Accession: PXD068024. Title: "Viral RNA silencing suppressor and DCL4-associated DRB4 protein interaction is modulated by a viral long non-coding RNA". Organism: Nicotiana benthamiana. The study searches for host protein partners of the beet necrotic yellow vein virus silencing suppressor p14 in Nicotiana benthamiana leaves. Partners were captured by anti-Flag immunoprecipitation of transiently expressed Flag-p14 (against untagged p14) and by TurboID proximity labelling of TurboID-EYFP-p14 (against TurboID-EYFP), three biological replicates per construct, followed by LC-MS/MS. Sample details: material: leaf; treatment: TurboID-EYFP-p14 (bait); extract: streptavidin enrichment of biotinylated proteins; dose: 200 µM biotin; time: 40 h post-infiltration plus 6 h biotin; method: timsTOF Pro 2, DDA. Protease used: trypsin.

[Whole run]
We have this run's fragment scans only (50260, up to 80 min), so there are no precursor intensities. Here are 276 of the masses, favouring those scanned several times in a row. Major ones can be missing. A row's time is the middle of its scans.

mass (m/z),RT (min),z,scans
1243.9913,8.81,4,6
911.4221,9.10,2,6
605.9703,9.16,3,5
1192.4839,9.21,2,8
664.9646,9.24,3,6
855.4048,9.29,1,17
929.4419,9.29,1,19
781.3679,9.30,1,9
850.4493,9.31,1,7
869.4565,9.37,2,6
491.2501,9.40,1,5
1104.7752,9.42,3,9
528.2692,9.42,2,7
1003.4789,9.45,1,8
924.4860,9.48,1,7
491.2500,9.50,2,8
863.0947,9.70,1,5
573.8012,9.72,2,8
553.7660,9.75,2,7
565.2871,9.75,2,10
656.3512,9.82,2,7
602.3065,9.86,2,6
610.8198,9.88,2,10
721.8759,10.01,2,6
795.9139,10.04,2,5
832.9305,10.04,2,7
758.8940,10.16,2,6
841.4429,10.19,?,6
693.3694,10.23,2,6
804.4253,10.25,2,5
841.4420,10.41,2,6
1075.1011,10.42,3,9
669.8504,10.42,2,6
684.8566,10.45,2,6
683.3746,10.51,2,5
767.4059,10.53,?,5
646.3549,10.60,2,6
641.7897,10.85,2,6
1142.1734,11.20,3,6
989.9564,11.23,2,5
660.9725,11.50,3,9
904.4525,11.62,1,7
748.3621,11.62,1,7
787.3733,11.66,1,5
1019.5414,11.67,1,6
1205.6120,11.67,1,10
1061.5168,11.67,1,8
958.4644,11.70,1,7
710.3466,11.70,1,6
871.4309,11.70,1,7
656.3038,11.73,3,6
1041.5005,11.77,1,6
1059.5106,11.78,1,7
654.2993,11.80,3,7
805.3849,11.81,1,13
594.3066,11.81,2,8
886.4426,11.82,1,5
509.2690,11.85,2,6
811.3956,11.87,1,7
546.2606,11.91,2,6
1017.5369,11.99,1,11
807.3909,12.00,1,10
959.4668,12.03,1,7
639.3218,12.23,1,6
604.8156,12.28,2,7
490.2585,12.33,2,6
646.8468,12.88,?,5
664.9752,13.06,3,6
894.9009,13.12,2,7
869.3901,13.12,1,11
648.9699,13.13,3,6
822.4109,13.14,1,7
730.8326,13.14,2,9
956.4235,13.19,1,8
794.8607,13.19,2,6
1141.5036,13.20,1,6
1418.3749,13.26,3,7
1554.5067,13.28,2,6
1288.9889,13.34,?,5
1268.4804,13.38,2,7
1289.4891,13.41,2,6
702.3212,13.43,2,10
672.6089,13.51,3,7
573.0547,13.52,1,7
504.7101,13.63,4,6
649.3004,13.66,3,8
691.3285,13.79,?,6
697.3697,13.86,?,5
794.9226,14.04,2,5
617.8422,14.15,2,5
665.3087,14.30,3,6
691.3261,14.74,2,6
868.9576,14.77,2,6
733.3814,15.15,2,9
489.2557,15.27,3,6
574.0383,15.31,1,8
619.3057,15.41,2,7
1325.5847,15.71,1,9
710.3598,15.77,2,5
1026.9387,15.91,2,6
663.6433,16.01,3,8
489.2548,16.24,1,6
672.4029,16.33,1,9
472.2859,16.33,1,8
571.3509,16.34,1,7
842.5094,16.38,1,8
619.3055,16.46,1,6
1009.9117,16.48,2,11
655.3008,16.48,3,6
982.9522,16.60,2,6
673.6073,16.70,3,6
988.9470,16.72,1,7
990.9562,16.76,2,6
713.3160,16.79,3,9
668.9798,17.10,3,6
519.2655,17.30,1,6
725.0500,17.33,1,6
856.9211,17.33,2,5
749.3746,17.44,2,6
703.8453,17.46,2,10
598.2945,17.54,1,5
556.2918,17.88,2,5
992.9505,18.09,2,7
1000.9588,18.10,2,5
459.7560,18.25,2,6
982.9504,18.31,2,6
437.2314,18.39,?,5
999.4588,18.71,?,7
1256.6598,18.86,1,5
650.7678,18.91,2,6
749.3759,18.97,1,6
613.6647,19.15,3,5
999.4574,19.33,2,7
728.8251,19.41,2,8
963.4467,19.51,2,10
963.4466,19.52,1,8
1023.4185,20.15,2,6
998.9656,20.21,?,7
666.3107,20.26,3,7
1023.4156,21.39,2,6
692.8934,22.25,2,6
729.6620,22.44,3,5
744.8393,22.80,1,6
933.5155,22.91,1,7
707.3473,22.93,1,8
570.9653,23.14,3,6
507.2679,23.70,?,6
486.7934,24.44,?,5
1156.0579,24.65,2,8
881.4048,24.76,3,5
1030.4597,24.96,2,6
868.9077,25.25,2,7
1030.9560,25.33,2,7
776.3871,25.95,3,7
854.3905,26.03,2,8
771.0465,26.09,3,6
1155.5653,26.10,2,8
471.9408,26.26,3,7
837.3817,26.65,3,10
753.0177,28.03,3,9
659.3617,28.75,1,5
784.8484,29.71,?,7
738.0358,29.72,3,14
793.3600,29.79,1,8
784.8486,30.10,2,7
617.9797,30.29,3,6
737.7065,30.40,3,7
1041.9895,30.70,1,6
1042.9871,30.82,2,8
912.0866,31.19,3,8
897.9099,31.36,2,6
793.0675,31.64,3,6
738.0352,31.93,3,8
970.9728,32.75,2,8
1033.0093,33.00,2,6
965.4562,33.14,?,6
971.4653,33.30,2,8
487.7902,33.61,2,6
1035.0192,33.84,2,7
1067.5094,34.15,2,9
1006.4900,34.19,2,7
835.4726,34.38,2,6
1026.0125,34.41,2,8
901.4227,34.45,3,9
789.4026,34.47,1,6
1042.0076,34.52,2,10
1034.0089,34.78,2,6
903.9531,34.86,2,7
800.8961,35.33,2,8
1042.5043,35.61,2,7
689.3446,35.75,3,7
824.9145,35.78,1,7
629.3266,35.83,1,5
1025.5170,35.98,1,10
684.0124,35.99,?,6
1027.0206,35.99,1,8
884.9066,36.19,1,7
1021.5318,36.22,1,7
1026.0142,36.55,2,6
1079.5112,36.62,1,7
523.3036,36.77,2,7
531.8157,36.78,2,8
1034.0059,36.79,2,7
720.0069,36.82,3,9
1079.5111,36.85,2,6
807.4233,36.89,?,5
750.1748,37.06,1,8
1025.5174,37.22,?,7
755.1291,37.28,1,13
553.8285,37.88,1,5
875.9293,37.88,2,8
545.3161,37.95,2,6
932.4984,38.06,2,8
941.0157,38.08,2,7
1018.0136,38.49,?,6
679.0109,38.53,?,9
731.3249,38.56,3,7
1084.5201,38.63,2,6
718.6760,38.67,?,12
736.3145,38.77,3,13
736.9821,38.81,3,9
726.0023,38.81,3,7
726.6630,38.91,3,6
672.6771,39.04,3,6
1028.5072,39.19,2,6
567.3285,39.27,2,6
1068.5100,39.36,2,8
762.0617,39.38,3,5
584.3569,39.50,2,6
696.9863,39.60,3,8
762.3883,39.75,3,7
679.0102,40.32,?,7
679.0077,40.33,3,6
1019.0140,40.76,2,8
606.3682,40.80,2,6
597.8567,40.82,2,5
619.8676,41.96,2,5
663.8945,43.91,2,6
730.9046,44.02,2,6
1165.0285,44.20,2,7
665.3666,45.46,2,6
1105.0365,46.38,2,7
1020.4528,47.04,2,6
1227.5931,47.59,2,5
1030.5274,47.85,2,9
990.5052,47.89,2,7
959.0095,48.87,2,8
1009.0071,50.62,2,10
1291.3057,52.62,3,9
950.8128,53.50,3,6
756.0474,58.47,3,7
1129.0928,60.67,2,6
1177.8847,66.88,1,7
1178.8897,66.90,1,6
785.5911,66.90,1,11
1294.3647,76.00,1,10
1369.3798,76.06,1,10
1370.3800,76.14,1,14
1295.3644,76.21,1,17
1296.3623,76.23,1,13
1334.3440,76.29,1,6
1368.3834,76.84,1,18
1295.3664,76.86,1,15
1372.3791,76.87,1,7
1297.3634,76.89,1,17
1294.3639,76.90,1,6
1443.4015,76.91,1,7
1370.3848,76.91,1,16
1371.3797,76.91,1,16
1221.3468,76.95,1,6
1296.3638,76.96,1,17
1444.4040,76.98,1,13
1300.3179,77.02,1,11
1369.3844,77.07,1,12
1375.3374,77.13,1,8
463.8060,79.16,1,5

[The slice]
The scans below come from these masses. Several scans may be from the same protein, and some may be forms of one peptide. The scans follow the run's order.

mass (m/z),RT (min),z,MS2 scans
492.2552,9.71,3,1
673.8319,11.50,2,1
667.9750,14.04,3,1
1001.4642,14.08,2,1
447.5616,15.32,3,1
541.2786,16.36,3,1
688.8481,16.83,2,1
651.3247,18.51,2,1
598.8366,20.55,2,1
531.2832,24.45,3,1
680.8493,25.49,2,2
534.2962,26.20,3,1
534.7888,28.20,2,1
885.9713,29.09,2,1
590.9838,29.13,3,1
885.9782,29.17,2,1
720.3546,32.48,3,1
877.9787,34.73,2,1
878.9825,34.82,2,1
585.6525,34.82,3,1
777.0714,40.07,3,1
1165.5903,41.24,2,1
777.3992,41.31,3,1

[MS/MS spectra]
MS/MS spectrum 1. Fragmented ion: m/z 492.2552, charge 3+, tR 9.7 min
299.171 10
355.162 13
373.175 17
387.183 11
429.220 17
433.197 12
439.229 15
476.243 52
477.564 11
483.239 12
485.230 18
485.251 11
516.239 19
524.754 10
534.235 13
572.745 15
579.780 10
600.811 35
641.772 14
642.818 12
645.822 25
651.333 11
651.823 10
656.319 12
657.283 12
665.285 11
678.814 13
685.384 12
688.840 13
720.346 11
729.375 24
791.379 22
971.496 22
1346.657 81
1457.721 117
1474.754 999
Candidate peptides:
  KGIQWAKEEEEK, 75%
  another sequence or form, 25%
Protein: methylcrotonoyl-CoA carboxylase (LOC107776091, A0A1S3YH85, Nicotiana tabacum), if the peptide is right
Ions assigned: {"534.235": "y(4)", "791.379": "y(6)", "524.754": "y(8)^2", "1346.657": "y(11)", "387.183": "y(3)-18", "516.239": "y(4)-18", "579.780": "y(9)-18^2", "656.319": "b(11)-17^2", "1474.754": "parent"}

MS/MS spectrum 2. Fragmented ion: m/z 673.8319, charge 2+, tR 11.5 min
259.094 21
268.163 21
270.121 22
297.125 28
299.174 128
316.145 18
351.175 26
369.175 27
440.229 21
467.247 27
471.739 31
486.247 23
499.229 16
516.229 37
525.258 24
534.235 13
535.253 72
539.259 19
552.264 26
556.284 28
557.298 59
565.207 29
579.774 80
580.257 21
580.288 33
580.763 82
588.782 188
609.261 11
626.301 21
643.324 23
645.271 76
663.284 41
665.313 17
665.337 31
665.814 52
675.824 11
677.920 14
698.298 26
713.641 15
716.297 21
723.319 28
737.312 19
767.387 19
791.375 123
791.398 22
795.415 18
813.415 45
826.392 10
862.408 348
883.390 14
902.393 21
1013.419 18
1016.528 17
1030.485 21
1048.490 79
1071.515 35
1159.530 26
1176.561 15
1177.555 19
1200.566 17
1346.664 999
Candidate peptides:
  GIQWAKEEEEK, 99%
Protein: methylcrotonoyl-CoA carboxylase (LOC107776091, A0A1S3YH85, Nicotiana tabacum)
Ions assigned: {"534.235": "y(4)", "663.284": "y(5)", "791.375": "y(6)", "862.408": "y(7)", "1048.490": "y(8)", "1176.561": "y(9)", "588.782": "y(9)^2", "299.174": "b(3)", "556.284": "b(5)", "813.415": "b(7)", "471.739": "b(8)^2", "1071.515": "b(9)", "1200.566": "b(10)", "516.229": "y(4)-18", "645.271": "y(5)-18", "1030.485": "y(8)-18", "1159.530": "y(9)-17", "579.774": "y(9)-18^2", "580.257": "y(9)-17^2", "467.247": "b(4)-18", "539.259": "b(5)-17", "795.415": "b(7)-18", "665.313": "parent-17^2", "1346.664": "parent", "259.094": "internal EE", "1177.555": "y(9) M+1"}

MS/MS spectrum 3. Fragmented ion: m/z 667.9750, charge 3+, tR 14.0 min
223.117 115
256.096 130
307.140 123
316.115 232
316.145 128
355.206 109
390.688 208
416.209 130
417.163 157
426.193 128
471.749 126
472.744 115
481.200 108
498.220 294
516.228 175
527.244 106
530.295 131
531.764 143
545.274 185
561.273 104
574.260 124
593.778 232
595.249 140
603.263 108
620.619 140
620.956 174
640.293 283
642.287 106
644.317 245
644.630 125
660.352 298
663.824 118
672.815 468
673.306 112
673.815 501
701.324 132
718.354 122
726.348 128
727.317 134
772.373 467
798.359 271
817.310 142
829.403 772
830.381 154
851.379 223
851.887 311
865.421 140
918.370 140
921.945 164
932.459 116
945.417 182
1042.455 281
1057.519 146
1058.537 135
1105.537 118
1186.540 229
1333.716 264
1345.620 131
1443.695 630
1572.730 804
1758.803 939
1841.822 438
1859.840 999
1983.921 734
Candidate peptides:
  AATGEEVSAEDLGGATVHC(cam)K, 99%
Protein: methylcrotonoyl-CoA carboxylase (LOC107776091, A0A1S3YH85, Nicotiana tabacum)
Ions assigned: {"307.140": "y(2)", "644.317": "y(5)", "772.373": "y(7)", "829.403": "y(8)", "471.749": "y(9)^2", "1057.519": "y(10)", "1186.540": "y(11)", "593.778": "y(11)^2", "672.815": "y(13)^2", "1443.695": "y(14)", "1572.730": "y(15)", "851.379": "y(16)^2", "1758.803": "y(17)", "1859.840": "y(18)", "620.619": "y(18)^3", "945.417": "b(10)", "426.193": "y(3)-18", "1841.822": "y(18)-18", "640.293": "b(7)-18", "727.317": "b(8)-18", "798.359": "b(9)-18", "316.115": "internal GEE", "417.163": "internal TGEE", "620.956": "y(18)^3 M+1", "851.887": "y(16)^2 M+1"}

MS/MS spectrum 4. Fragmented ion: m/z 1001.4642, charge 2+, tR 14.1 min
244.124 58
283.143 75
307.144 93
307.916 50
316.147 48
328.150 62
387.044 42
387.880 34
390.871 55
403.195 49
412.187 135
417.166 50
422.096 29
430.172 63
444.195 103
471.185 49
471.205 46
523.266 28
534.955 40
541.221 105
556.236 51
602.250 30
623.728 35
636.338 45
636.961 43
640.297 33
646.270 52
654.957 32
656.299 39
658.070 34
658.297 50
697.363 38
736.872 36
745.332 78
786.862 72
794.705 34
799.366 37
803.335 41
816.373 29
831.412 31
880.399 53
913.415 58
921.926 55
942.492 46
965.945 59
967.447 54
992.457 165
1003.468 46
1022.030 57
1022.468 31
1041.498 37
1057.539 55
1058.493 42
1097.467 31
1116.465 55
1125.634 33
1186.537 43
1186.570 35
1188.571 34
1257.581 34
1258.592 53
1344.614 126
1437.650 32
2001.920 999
Candidate peptides:
  AATGEEVSAEDLGGATVHC(cam)K, 90%
Protein: methylcrotonoyl-CoA carboxylase (LOC107776091, A0A1S3YH85, Nicotiana tabacum)
Ions assigned: {"307.144": "y(2)", "444.195": "y(3)", "942.492": "y(9)", "1186.537": "y(11)", "1257.581": "y(12)", "1344.614": "y(13)", "786.862": "y(15)^2", "965.945": "y(19)^2", "244.124": "b(3)", "658.297": "b(7)", "745.332": "b(8)", "816.373": "b(9)", "921.926": "y(18)-17^2", "283.143": "b(4)-18", "412.187": "b(5)-18", "541.221": "b(6)-18", "640.297": "b(7)-18", "992.457": "parent-18^2", "316.147": "internal EVS"}

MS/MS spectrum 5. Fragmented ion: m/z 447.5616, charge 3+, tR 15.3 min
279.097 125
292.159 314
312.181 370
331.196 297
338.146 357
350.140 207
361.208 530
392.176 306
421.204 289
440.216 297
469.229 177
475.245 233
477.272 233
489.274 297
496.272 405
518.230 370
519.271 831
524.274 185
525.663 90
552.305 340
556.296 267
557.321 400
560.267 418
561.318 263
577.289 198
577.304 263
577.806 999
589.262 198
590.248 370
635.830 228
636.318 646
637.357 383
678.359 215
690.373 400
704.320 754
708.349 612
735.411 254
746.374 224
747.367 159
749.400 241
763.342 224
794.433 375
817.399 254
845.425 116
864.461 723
Candidate peptides:
  ADYKEPLYDVK, 99%
Protein: methylcrotonoyl-CoA carboxylase (LOC107776091, A0A1S3YH85, Nicotiana tabacum)
Ions assigned: {"361.208": "y(3)", "524.274": "y(4)", "637.357": "y(5)", "496.272": "y(8)^2", "577.806": "y(9)^2", "350.140": "b(3)", "704.320": "b(6)", "817.399": "b(7)", "845.425": "y(7)-18", "589.262": "b(5)-18", "590.248": "b(5)-17", "421.204": "internal YKE"}

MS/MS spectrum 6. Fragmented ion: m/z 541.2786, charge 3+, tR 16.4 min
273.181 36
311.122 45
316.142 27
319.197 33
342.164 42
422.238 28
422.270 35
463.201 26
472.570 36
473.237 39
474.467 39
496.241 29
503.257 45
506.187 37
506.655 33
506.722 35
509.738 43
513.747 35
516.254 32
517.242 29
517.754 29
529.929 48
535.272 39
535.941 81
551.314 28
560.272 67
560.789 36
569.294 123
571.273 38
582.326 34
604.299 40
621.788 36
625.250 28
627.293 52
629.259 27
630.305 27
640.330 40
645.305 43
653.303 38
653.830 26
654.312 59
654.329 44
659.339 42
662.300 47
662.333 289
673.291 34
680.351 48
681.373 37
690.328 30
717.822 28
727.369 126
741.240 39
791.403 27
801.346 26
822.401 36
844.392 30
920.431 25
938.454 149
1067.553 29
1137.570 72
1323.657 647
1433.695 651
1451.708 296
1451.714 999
Compared with scan 2, the neutral mass is about 275.16 Da heavier. Moved by the same mass: scan 2's y(5) to 938.454 (y(7) here), y(7) to 1137.570 (y(9) here), y(8) to 1323.657 (y(10) here), y(9) to 1451.714 (y(11) here).
Candidate peptides:
  GIQWAKEEEEKFK, 99%
Protein: methylcrotonoyl-CoA carboxylase (LOC107776091, A0A1S3YH85, Nicotiana tabacum)
Ions assigned: {"422.270": "y(3)", "551.314": "y(4)", "680.351": "y(5)", "938.454": "y(7)", "1137.570": "y(9)", "569.294": "y(9)^2", "1323.657": "y(10)", "662.333": "y(10)^2", "1451.714": "y(11)", "791.403": "y(6)-18", "920.431": "y(7)-18", "560.789": "y(9)-17^2", "653.830": "y(10)-17^2", "1433.695": "y(11)-18", "535.272": "parent-18^3"}

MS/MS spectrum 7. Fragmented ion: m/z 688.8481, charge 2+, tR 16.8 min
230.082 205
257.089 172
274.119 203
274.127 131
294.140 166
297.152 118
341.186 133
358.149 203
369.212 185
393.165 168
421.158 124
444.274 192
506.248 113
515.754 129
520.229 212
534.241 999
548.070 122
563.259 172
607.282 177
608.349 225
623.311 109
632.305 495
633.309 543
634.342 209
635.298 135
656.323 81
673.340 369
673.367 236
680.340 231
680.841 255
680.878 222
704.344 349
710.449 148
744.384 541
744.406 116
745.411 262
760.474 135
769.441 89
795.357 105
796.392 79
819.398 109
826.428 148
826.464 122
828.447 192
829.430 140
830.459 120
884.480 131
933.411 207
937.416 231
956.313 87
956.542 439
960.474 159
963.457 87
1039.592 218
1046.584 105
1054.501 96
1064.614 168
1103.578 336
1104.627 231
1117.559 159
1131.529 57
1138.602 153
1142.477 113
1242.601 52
Candidate peptides:
  LC(cam)M(ox)LVANDPTVK, 99%
Protein: methylcrotonoyl-CoA carboxylase (LOC107776091, A0A1S3YH85, Nicotiana tabacum)
Ions assigned: {"444.274": "y(4)", "673.340": "y(6)", "744.384": "y(7)", "956.542": "y(9)", "1103.578": "y(10)", "632.305": "y(11)^2", "274.119": "b(2)", "421.158": "b(3)", "534.241": "b(4)", "633.309": "b(5)", "704.344": "b(6)", "933.411": "b(8)", "1131.529": "b(10)", "656.323": "y(6)-17", "826.428": "y(8)-17", "623.311": "y(11)-18^2", "393.165": "a(3)", "506.248": "a(4)", "680.340": "parent-17^2", "680.841": "parent-17^2 M+1"}

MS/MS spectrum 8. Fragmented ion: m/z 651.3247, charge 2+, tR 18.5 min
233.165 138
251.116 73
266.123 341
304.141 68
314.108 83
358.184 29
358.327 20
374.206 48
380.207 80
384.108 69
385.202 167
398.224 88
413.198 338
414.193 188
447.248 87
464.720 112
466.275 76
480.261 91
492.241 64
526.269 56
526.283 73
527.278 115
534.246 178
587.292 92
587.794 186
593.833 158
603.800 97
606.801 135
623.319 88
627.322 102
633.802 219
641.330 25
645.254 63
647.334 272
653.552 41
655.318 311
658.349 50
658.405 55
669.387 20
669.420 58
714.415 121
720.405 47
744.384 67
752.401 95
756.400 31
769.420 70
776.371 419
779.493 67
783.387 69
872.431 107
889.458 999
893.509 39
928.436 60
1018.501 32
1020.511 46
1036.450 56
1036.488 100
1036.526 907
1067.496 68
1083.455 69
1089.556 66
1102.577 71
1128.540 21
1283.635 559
Candidate peptides:
  GAHFIELC(cam)AQR, 99%
Protein: a variant or close relative of methylcrotonoyl-CoA carboxylase (LOC107776091, A0A1S3YH85, Nicotiana tabacum)
Ions assigned: {"534.246": "y(4)", "647.334": "y(5)", "776.371": "y(6)", "889.458": "y(7)", "1036.526": "y(8)", "587.292": "y(9)^2", "266.123": "b(3)", "413.198": "b(4)", "526.283": "b(5)", "655.318": "b(6)", "928.436": "b(8)", "464.720": "b(8)^2", "872.431": "y(7)-17", "1018.501": "y(8)-18", "385.202": "a(4)", "627.322": "a(6)"}

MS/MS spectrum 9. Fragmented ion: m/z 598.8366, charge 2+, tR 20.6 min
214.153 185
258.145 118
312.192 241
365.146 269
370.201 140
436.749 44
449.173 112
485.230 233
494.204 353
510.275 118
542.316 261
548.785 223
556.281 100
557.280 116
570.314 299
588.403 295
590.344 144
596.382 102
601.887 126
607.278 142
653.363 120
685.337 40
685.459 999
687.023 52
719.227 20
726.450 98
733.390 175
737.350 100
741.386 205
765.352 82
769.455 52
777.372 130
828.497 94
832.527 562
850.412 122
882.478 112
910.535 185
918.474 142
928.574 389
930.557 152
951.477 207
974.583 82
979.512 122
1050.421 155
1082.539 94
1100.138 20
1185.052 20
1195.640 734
Candidate peptides:
  GGSYFPITVKK, 70%
  another sequence or form, 30%
Protein: methylcrotonoyl-CoA carboxylase (LOC107776091, A0A1S3YH85, Nicotiana tabacum), if the peptide is right
Ions assigned: {"588.403": "y(5)", "685.459": "y(6)", "832.527": "y(7)", "365.146": "b(4)", "494.204": "b(5)-18", "312.192": "internal PIT"}

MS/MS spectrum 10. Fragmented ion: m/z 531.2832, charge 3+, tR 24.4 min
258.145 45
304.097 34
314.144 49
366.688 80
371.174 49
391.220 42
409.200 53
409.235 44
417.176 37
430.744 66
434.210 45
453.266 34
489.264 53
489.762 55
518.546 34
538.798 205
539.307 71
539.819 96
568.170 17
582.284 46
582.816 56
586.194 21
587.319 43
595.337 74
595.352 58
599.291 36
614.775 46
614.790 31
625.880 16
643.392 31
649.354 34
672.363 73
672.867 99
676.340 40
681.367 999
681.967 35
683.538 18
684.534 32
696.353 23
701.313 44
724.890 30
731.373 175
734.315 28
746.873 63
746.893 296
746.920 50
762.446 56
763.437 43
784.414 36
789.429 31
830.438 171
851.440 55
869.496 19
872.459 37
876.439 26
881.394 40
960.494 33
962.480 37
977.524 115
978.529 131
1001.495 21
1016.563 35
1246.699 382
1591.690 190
Candidate peptides:
  VMDGLVSQLHSHIR, 99%
Protein: methylcrotonoyl-CoA carboxylase (LOC107776091, A0A1S3YH85, Nicotiana tabacum)
Ions assigned: {"649.354": "y(5)", "762.446": "y(6)", "977.524": "y(8)", "489.264": "y(8)^2", "538.798": "y(9)^2", "595.337": "y(10)^2", "1246.699": "y(11)", "681.367": "y(12)^2", "746.893": "y(13)^2", "960.494": "y(8)-17", "672.363": "y(12)-18^2", "672.867": "y(12)-17^2", "304.097": "internal MDG", "417.176": "internal MDGL", "489.762": "y(8)^2 M+1", "978.529": "y(8) M+1"}

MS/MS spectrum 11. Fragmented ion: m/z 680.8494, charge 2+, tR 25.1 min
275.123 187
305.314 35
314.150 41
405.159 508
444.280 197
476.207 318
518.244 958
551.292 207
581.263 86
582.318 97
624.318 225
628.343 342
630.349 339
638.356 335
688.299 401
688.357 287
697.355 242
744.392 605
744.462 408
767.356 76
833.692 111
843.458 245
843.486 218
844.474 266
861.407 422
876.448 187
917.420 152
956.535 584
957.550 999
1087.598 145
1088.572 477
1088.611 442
Against scan 7, this peptide measures about 16.00 Da lighter. The peaks in common include scan 7's y(4), y(7) and y(9). Shifted by that mass: that scan's b(3) to 405.159, b(4) to 518.244, b(6) to 688.357, b(8) to 917.420, y(10) to 1087.598.
Candidate peptides:
  LC(cam)MLVANDPTVK, 99%
Protein: methylcrotonoyl-CoA carboxylase (LOC107776091, A0A1S3YH85, Nicotiana tabacum)
Ions assigned: {"444.280": "y(4)", "744.392": "y(7)", "843.458": "y(8)", "956.535": "y(9)", "1087.598": "y(10)", "624.318": "y(11)^2", "405.159": "b(3)", "518.244": "b(4)", "688.357": "b(6)", "917.420": "b(8)"}

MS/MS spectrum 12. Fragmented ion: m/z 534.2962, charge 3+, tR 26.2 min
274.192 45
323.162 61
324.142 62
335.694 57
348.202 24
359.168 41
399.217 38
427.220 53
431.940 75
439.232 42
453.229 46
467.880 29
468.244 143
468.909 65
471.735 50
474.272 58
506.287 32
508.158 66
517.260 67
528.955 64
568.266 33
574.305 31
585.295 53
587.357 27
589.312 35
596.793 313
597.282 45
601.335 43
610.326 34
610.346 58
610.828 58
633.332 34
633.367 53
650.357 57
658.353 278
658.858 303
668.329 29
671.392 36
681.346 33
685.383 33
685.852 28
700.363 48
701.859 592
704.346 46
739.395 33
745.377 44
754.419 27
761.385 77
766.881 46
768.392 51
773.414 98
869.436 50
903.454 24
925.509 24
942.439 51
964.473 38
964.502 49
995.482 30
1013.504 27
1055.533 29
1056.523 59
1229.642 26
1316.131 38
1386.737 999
Candidate peptides:
  TIAPTDLKQPFDVR, 90%
Protein: methylcrotonoyl-CoA carboxylase (LOC107776091, A0A1S3YH85, Nicotiana tabacum)
Ions assigned: {"274.192": "y(2)", "633.332": "y(5)", "761.385": "y(6)", "658.353": "y(11)^2", "1386.737": "y(12)", "427.220": "internal PTDL", "658.858": "y(11)^2 M+1"}

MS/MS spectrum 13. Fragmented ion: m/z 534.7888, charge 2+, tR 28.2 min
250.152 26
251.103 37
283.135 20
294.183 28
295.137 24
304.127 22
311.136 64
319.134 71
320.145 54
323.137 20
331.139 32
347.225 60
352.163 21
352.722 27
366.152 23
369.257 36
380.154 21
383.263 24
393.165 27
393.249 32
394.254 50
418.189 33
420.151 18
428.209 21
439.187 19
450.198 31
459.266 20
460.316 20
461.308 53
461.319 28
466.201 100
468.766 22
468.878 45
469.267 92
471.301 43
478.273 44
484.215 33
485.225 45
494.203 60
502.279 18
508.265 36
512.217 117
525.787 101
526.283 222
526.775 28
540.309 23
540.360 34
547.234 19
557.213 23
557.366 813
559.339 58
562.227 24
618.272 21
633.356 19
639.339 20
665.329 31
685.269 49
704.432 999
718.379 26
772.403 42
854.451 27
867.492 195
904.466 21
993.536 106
Candidate peptides:
  GGSYFPITVK, 99%
Protein: methylcrotonoyl-CoA carboxylase (LOC107776091, A0A1S3YH85, Nicotiana tabacum)
Ions assigned: {"347.225": "y(3)", "460.316": "y(4)", "557.366": "y(5)", "704.432": "y(6)", "352.722": "y(6)^2", "867.492": "y(7)", "512.217": "b(5)", "468.766": "y(8)-18^2", "993.536": "y(9)-18", "494.203": "b(5)-18", "904.466": "b(9)-18", "525.787": "parent-18^2", "526.283": "parent-17^2", "251.103": "internal SY"}

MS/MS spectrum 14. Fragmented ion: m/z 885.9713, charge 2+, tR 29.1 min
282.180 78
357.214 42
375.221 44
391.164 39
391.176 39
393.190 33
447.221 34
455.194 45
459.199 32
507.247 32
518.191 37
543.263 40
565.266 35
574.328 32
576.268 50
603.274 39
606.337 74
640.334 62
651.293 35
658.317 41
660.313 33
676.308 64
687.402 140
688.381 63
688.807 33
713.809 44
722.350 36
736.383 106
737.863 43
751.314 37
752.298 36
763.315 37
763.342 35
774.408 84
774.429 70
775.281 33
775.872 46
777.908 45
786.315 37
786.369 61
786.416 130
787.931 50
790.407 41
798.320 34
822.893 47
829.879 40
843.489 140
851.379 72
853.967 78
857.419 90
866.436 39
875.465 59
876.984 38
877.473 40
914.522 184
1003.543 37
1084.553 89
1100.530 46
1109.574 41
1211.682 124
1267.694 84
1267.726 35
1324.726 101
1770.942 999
Candidate peptides:
  ISVM(ox)GGPQAAGVLAQVEK, 99%
Protein: methylcrotonoyl-CoA carboxylase (LOC107776091, A0A1S3YH85, Nicotiana tabacum)
Ions assigned: {"375.221": "y(3)", "574.328": "y(5)", "687.402": "y(6)", "843.489": "y(8)", "914.522": "y(9)", "1267.694": "y(13)", "1324.726": "y(14)", "736.383": "y(15)^2", "447.221": "b(4)", "658.317": "b(7)", "786.369": "b(8)", "857.419": "b(9)", "1084.553": "b(12)", "357.214": "y(3)-18", "282.180": "b(3)-18", "543.263": "b(6)-18", "853.967": "parent-64^2", "876.984": "parent-18^2", "877.473": "parent-17^2", "1770.942": "parent", "391.164": "internal SVM(ox)G"}

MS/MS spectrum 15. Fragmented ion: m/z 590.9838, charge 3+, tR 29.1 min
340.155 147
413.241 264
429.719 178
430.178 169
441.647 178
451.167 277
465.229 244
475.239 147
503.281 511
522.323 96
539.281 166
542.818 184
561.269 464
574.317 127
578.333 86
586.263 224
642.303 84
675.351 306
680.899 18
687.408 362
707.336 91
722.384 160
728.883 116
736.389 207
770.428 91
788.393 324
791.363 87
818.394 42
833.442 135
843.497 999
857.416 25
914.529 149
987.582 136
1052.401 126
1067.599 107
Same neutral mass as scan 14, in a different charge state and at about the same time. The peaks in common include that scan's b(9), y(5), y(6), y(8), y(9) and y(15)^2.
Candidate peptides:
  ISVM(ox)GGPQAAGVLAQVEK, 90%
Protein: methylcrotonoyl-CoA carboxylase (LOC107776091, A0A1S3YH85, Nicotiana tabacum)
Ions assigned: {"503.281": "y(4)", "574.317": "y(5)", "687.408": "y(6)", "843.497": "y(8)", "914.529": "y(9)", "736.389": "y(15)^2", "561.269": "b(6)", "857.416": "b(9)", "413.241": "y(8)-18^2", "722.384": "b(8)-64"}

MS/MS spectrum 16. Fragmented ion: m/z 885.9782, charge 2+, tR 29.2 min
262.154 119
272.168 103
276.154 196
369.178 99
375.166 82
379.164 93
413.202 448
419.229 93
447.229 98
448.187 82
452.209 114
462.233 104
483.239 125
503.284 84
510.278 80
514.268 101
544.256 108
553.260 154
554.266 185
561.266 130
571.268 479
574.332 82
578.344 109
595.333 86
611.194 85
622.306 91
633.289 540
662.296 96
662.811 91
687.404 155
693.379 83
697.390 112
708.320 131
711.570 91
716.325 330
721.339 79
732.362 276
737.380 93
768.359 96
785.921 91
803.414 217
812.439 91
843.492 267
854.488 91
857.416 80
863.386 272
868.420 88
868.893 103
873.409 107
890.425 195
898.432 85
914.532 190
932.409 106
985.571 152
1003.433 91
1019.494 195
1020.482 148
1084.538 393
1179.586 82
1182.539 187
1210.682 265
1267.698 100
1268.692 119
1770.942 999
The same neutral mass as scan 15, in a different charge state and at about the same time. Recurring here: scan 15's b(6), b(9), y(4), y(6), y(8) and y(9).
Candidate peptides:
  ISVM(ox)GGPQAAGVLAQVEK, 99%
Protein: methylcrotonoyl-CoA carboxylase (LOC107776091, A0A1S3YH85, Nicotiana tabacum)
Ions assigned: {"276.154": "y(2)", "503.284": "y(4)", "687.404": "y(6)", "843.492": "y(8)", "914.532": "y(9)", "985.571": "y(10)", "1210.682": "y(12)", "1267.698": "y(13)", "785.921": "y(16)^2", "447.229": "b(4)", "561.266": "b(6)", "857.416": "b(9)", "1084.538": "b(12)", "1268.692": "b(14)", "768.359": "b(8)-18", "1770.942": "parent"}

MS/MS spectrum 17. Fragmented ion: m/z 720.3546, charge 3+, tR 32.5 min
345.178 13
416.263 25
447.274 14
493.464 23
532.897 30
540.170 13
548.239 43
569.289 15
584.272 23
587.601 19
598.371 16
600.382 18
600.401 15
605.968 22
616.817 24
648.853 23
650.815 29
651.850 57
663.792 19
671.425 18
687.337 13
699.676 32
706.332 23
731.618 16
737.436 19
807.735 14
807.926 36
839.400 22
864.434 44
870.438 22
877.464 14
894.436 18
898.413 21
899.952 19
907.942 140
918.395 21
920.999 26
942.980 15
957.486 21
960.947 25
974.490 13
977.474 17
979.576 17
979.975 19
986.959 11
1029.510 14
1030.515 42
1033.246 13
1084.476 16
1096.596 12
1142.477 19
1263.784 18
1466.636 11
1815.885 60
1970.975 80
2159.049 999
Candidate peptides:
  TSGVSDYFAHDELHALAIGR, 99%
Protein: methylcrotonoyl-CoA carboxylase (LOC107776091, A0A1S3YH85, Nicotiana tabacum)
Ions assigned: {"416.263": "y(4)", "600.382": "y(6)", "737.436": "y(7)", "979.576": "y(9)", "651.850": "y(12)^2", "864.434": "y(15)^2", "907.942": "y(16)^2", "957.486": "y(17)^2", "1970.975": "y(18)", "1029.510": "y(19)^2", "345.178": "b(4)", "977.474": "y(18)-17^2", "2159.049": "parent"}

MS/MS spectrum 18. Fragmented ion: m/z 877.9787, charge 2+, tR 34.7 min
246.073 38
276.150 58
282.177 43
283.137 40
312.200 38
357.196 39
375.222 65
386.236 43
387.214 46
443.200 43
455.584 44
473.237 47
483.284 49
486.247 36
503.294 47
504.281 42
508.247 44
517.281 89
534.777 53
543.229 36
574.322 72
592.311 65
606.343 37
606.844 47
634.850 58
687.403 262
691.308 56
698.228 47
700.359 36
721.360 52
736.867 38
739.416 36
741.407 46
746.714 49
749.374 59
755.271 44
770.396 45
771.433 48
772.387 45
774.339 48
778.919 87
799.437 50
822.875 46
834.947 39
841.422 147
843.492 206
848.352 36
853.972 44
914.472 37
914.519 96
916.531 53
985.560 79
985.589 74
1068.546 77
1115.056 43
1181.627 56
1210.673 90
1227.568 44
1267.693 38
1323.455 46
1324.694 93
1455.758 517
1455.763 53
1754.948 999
Against scan 14, the neutral mass is about 15.99 Da lighter. The peaks in common include that scan's y(3), y(5), y(6), y(8), y(9) and y(13). Shifted by that mass: scan 14's b(8) to 770.396, b(9) to 841.422, b(12) to 1068.546.
Candidate peptides:
  ISVMGGPQAAGVLAQVEK, 99%
Protein: methylcrotonoyl-CoA carboxylase (LOC107776091, A0A1S3YH85, Nicotiana tabacum)
Ions assigned: {"276.150": "y(2)", "375.222": "y(3)", "574.322": "y(5)", "687.403": "y(6)", "843.492": "y(8)", "914.519": "y(9)", "985.560": "y(10)", "1210.673": "y(12)", "1267.693": "y(13)", "1455.763": "y(15)", "770.396": "b(8)", "841.422": "b(9)", "1068.546": "b(12)", "1181.627": "b(13)", "486.247": "y(4)-17", "282.177": "b(3)-18", "1754.948": "parent", "283.137": "internal GPQ"}

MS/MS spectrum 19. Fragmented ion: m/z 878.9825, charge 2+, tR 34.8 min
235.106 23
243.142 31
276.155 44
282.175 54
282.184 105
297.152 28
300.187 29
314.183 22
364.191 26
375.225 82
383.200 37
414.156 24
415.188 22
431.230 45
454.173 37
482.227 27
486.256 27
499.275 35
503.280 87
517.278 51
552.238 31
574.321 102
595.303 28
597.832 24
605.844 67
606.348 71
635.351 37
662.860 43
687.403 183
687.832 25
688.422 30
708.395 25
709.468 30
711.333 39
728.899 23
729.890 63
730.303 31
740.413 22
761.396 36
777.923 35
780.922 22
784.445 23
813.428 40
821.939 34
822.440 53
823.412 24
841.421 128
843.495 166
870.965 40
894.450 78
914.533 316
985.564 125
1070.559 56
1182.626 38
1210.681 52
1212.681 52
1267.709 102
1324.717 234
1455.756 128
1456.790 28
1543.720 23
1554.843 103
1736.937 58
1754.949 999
Candidate peptides:
  ISVMGGPQAAGVLAQVEK via the M+2 peak, 99%
Protein: methylcrotonoyl-CoA carboxylase (LOC107776091, A0A1S3YH85, Nicotiana tabacum)
Ions assigned: {"276.155": "y(2)", "375.225": "y(3)", "503.280": "y(4)", "574.321": "y(5)", "687.403": "y(6)", "843.495": "y(8)", "914.533": "y(9)", "985.564": "y(10)", "1210.681": "y(12)", "605.844": "y(12)^2", "1267.709": "y(13)", "1324.717": "y(14)", "662.860": "y(14)^2", "1455.756": "y(15)", "1554.843": "y(16)", "777.923": "y(16)^2", "300.187": "b(3)", "431.230": "b(4)", "841.421": "b(9)", "486.256": "y(4)-17", "282.184": "b(3)-18", "823.412": "b(9)-18", "894.450": "b(10)-18", "813.428": "a(9)", "1754.949": "parent", "606.348": "y(12)^2 M+1"}

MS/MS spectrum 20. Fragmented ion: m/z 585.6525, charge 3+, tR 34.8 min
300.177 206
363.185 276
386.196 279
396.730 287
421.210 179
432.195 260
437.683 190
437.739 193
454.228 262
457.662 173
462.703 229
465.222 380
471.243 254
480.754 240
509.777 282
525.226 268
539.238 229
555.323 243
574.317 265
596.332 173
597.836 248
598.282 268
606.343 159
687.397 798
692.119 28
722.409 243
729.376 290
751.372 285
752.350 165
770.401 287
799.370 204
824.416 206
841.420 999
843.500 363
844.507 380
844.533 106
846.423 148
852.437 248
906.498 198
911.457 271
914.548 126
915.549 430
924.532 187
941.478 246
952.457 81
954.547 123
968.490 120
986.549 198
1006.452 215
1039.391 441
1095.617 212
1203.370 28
Same neutral mass as scan 18, at another charge and at about the same time. Recurring here: that scan's b(8), b(9), y(5), y(6) and y(8).
Candidate peptides:
  ISVMGGPQAAGVLAQVEK, 90%
Protein: methylcrotonoyl-CoA carboxylase (LOC107776091, A0A1S3YH85, Nicotiana tabacum)
Ions assigned: {"574.317": "y(5)", "687.397": "y(6)", "843.500": "y(8)", "914.548": "y(9)", "770.401": "b(8)", "841.420": "b(9)", "1095.617": "y(11)-18", "952.457": "b(11)-17", "844.507": "y(8) M+1"}

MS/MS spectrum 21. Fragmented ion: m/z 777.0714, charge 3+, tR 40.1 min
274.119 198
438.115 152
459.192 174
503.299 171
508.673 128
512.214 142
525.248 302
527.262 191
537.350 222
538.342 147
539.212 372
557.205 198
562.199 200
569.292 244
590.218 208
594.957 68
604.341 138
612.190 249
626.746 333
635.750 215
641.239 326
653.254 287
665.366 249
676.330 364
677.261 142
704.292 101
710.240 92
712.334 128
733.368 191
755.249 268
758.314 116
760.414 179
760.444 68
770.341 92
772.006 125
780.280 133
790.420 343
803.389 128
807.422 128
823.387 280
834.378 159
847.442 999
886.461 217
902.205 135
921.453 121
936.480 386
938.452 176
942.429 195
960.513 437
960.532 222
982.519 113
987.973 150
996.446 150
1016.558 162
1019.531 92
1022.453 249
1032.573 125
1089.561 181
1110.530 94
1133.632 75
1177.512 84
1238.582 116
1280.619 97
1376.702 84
Candidate peptides:
  IC(cam)GQPVGILGNNGILFNESAQK, 90%
Protein: methylcrotonoyl-CoA carboxylase (LOC107776091, A0A1S3YH85, Nicotiana tabacum)
Ions assigned: {"676.330": "y(6)", "823.387": "y(7)", "936.480": "y(8)", "274.119": "b(2)", "459.192": "b(4)", "712.334": "b(7)", "1280.619": "b(13)", "1089.561": "y(10)-17", "1019.531": "y(20)-18^2", "807.422": "b(8)-18", "1376.702": "b(14)-17"}

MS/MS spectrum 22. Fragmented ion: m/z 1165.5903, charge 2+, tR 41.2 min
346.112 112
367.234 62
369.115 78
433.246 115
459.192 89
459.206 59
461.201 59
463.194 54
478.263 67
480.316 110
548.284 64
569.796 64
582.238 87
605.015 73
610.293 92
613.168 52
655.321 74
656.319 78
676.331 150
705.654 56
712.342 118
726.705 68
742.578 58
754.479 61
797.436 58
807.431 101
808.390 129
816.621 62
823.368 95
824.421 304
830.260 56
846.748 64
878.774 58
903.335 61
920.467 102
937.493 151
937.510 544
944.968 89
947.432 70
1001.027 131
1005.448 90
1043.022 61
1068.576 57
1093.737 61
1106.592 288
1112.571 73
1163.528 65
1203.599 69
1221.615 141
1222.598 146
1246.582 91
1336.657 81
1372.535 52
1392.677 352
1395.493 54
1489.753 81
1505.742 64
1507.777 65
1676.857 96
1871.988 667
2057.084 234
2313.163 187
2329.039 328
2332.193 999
Candidate peptides:
  IC(cam)GQPVGILGNN(deam)GILFNESAQK, 98%
Protein: methylcrotonoyl-CoA carboxylase (LOC107776091, A0A1S3YH85, Nicotiana tabacum)
Ions assigned: {"433.246": "y(4)", "676.331": "y(6)", "1106.592": "y(10)", "1221.615": "y(11)", "1392.677": "y(13)", "1505.742": "y(14)", "1871.988": "y(18)", "2057.084": "y(20)", "459.206": "b(4)", "655.321": "b(6)", "712.342": "b(7)", "1507.777": "b(15)", "1203.599": "y(11)-18", "807.431": "b(8)-18", "808.390": "b(8)-17", "367.234": "internal PVGI", "480.316": "internal PVGIL"}

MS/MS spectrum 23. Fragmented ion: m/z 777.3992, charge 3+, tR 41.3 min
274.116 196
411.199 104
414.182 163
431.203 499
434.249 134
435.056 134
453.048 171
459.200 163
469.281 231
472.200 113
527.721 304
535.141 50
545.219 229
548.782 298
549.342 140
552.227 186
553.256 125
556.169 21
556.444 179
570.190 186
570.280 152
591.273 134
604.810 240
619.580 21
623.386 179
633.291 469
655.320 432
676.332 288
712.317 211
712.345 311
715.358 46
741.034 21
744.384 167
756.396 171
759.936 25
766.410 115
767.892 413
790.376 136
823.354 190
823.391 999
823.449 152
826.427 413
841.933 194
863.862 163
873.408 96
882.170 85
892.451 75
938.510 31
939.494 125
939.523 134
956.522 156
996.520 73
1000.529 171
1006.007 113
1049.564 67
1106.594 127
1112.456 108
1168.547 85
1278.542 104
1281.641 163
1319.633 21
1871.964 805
Candidate peptides:
  IC(cam)GQPVGILGNN(deam)GILFNESAQK, 30%
  IC(cam)GQPVGILGN(deam)NGILFNESAQK, 5%
  another sequence or form, 65%
Protein: methylcrotonoyl-CoA carboxylase (LOC107776091, A0A1S3YH85, Nicotiana tabacum), if the peptide is right
Ions assigned, taking the likeliest candidate: {"676.332": "y(6)", "823.391": "y(7)", "1049.564": "y(9)", "1106.594": "y(10)", "1871.964": "y(18)", "1000.529": "y(19)^2", "459.200": "b(4)", "655.320": "b(6)", "712.345": "b(7)", "938.510": "b(9)", "1281.641": "b(13)", "744.384": "y(14)-18^2"}

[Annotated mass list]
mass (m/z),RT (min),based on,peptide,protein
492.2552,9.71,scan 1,KGIQWAKEEEEK (uncertain),"methylcrotonoyl-CoA carboxylase (A0A1S3YH85), if the peptide is right"
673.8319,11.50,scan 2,GIQWAKEEEEK,methylcrotonoyl-CoA carboxylase (A0A1S3YH85)
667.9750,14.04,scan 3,AATGEEVSAEDLGGATVHC(cam)K,methylcrotonoyl-CoA carboxylase (A0A1S3YH85)
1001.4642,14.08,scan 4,AATGEEVSAEDLGGATVHC(cam)K,methylcrotonoyl-CoA carboxylase (A0A1S3YH85)
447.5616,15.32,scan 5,ADYKEPLYDVK,methylcrotonoyl-CoA carboxylase (A0A1S3YH85)
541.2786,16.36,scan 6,GIQWAKEEEEKFK,methylcrotonoyl-CoA carboxylase (A0A1S3YH85)
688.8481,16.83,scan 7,LC(cam)M(ox)LVANDPTVK,methylcrotonoyl-CoA carboxylase (A0A1S3YH85)
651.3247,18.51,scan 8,GAHFIELC(cam)AQR,a variant or close relative of methylcrotonoyl-CoA carboxylase (A0A1S3YH85)
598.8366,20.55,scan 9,GGSYFPITVKK (uncertain),"methylcrotonoyl-CoA carboxylase (A0A1S3YH85), if the peptide is right"
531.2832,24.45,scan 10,VMDGLVSQLHSHIR,methylcrotonoyl-CoA carboxylase (A0A1S3YH85)
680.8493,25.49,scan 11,LC(cam)MLVANDPTVK,methylcrotonoyl-CoA carboxylase (A0A1S3YH85)
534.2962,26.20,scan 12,TIAPTDLKQPFDVR,methylcrotonoyl-CoA carboxylase (A0A1S3YH85)
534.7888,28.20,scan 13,GGSYFPITVK,methylcrotonoyl-CoA carboxylase (A0A1S3YH85)
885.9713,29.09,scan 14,ISVM(ox)GGPQAAGVLAQVEK,methylcrotonoyl-CoA carboxylase (A0A1S3YH85)
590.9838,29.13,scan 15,ISVM(ox)GGPQAAGVLAQVEK,methylcrotonoyl-CoA carboxylase (A0A1S3YH85)
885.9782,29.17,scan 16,ISVM(ox)GGPQAAGVLAQVEK,methylcrotonoyl-CoA carboxylase (A0A1S3YH85)
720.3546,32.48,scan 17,TSGVSDYFAHDELHALAIGR,methylcrotonoyl-CoA carboxylase (A0A1S3YH85)
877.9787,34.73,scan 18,ISVMGGPQAAGVLAQVEK,methylcrotonoyl-CoA carboxylase (A0A1S3YH85)
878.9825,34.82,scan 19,ISVMGGPQAAGVLAQVEK via the M+2 peak,methylcrotonoyl-CoA carboxylase (A0A1S3YH85)
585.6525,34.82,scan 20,ISVMGGPQAAGVLAQVEK,methylcrotonoyl-CoA carboxylase (A0A1S3YH85)
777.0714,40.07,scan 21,IC(cam)GQPVGILGNNGILFNESAQK,methylcrotonoyl-CoA carboxylase (A0A1S3YH85)
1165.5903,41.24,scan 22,IC(cam)GQPVGILGNN(deam)GILFNESAQK,methylcrotonoyl-CoA carboxylase (A0A1S3YH85)
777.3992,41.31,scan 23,IC(cam)GQPVGILGNN(deam)GILFNESAQK (only a guess),"methylcrotonoyl-CoA carboxylase (A0A1S3YH85), if the peptide is right"

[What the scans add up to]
- Scans 2, 3, 4, 5, 6, 7, 8, 10, 11, 12, 13, 14, 15, 16, 17, 18, 19, 20, 21 and 22: 12 peptides of methylcrotonoyl-CoA carboxylase (LOC107776091, A0A1S3YH85, Nicotiana tabacum) or of its close relatives. Scans 1, 9 and 23 may belong here too.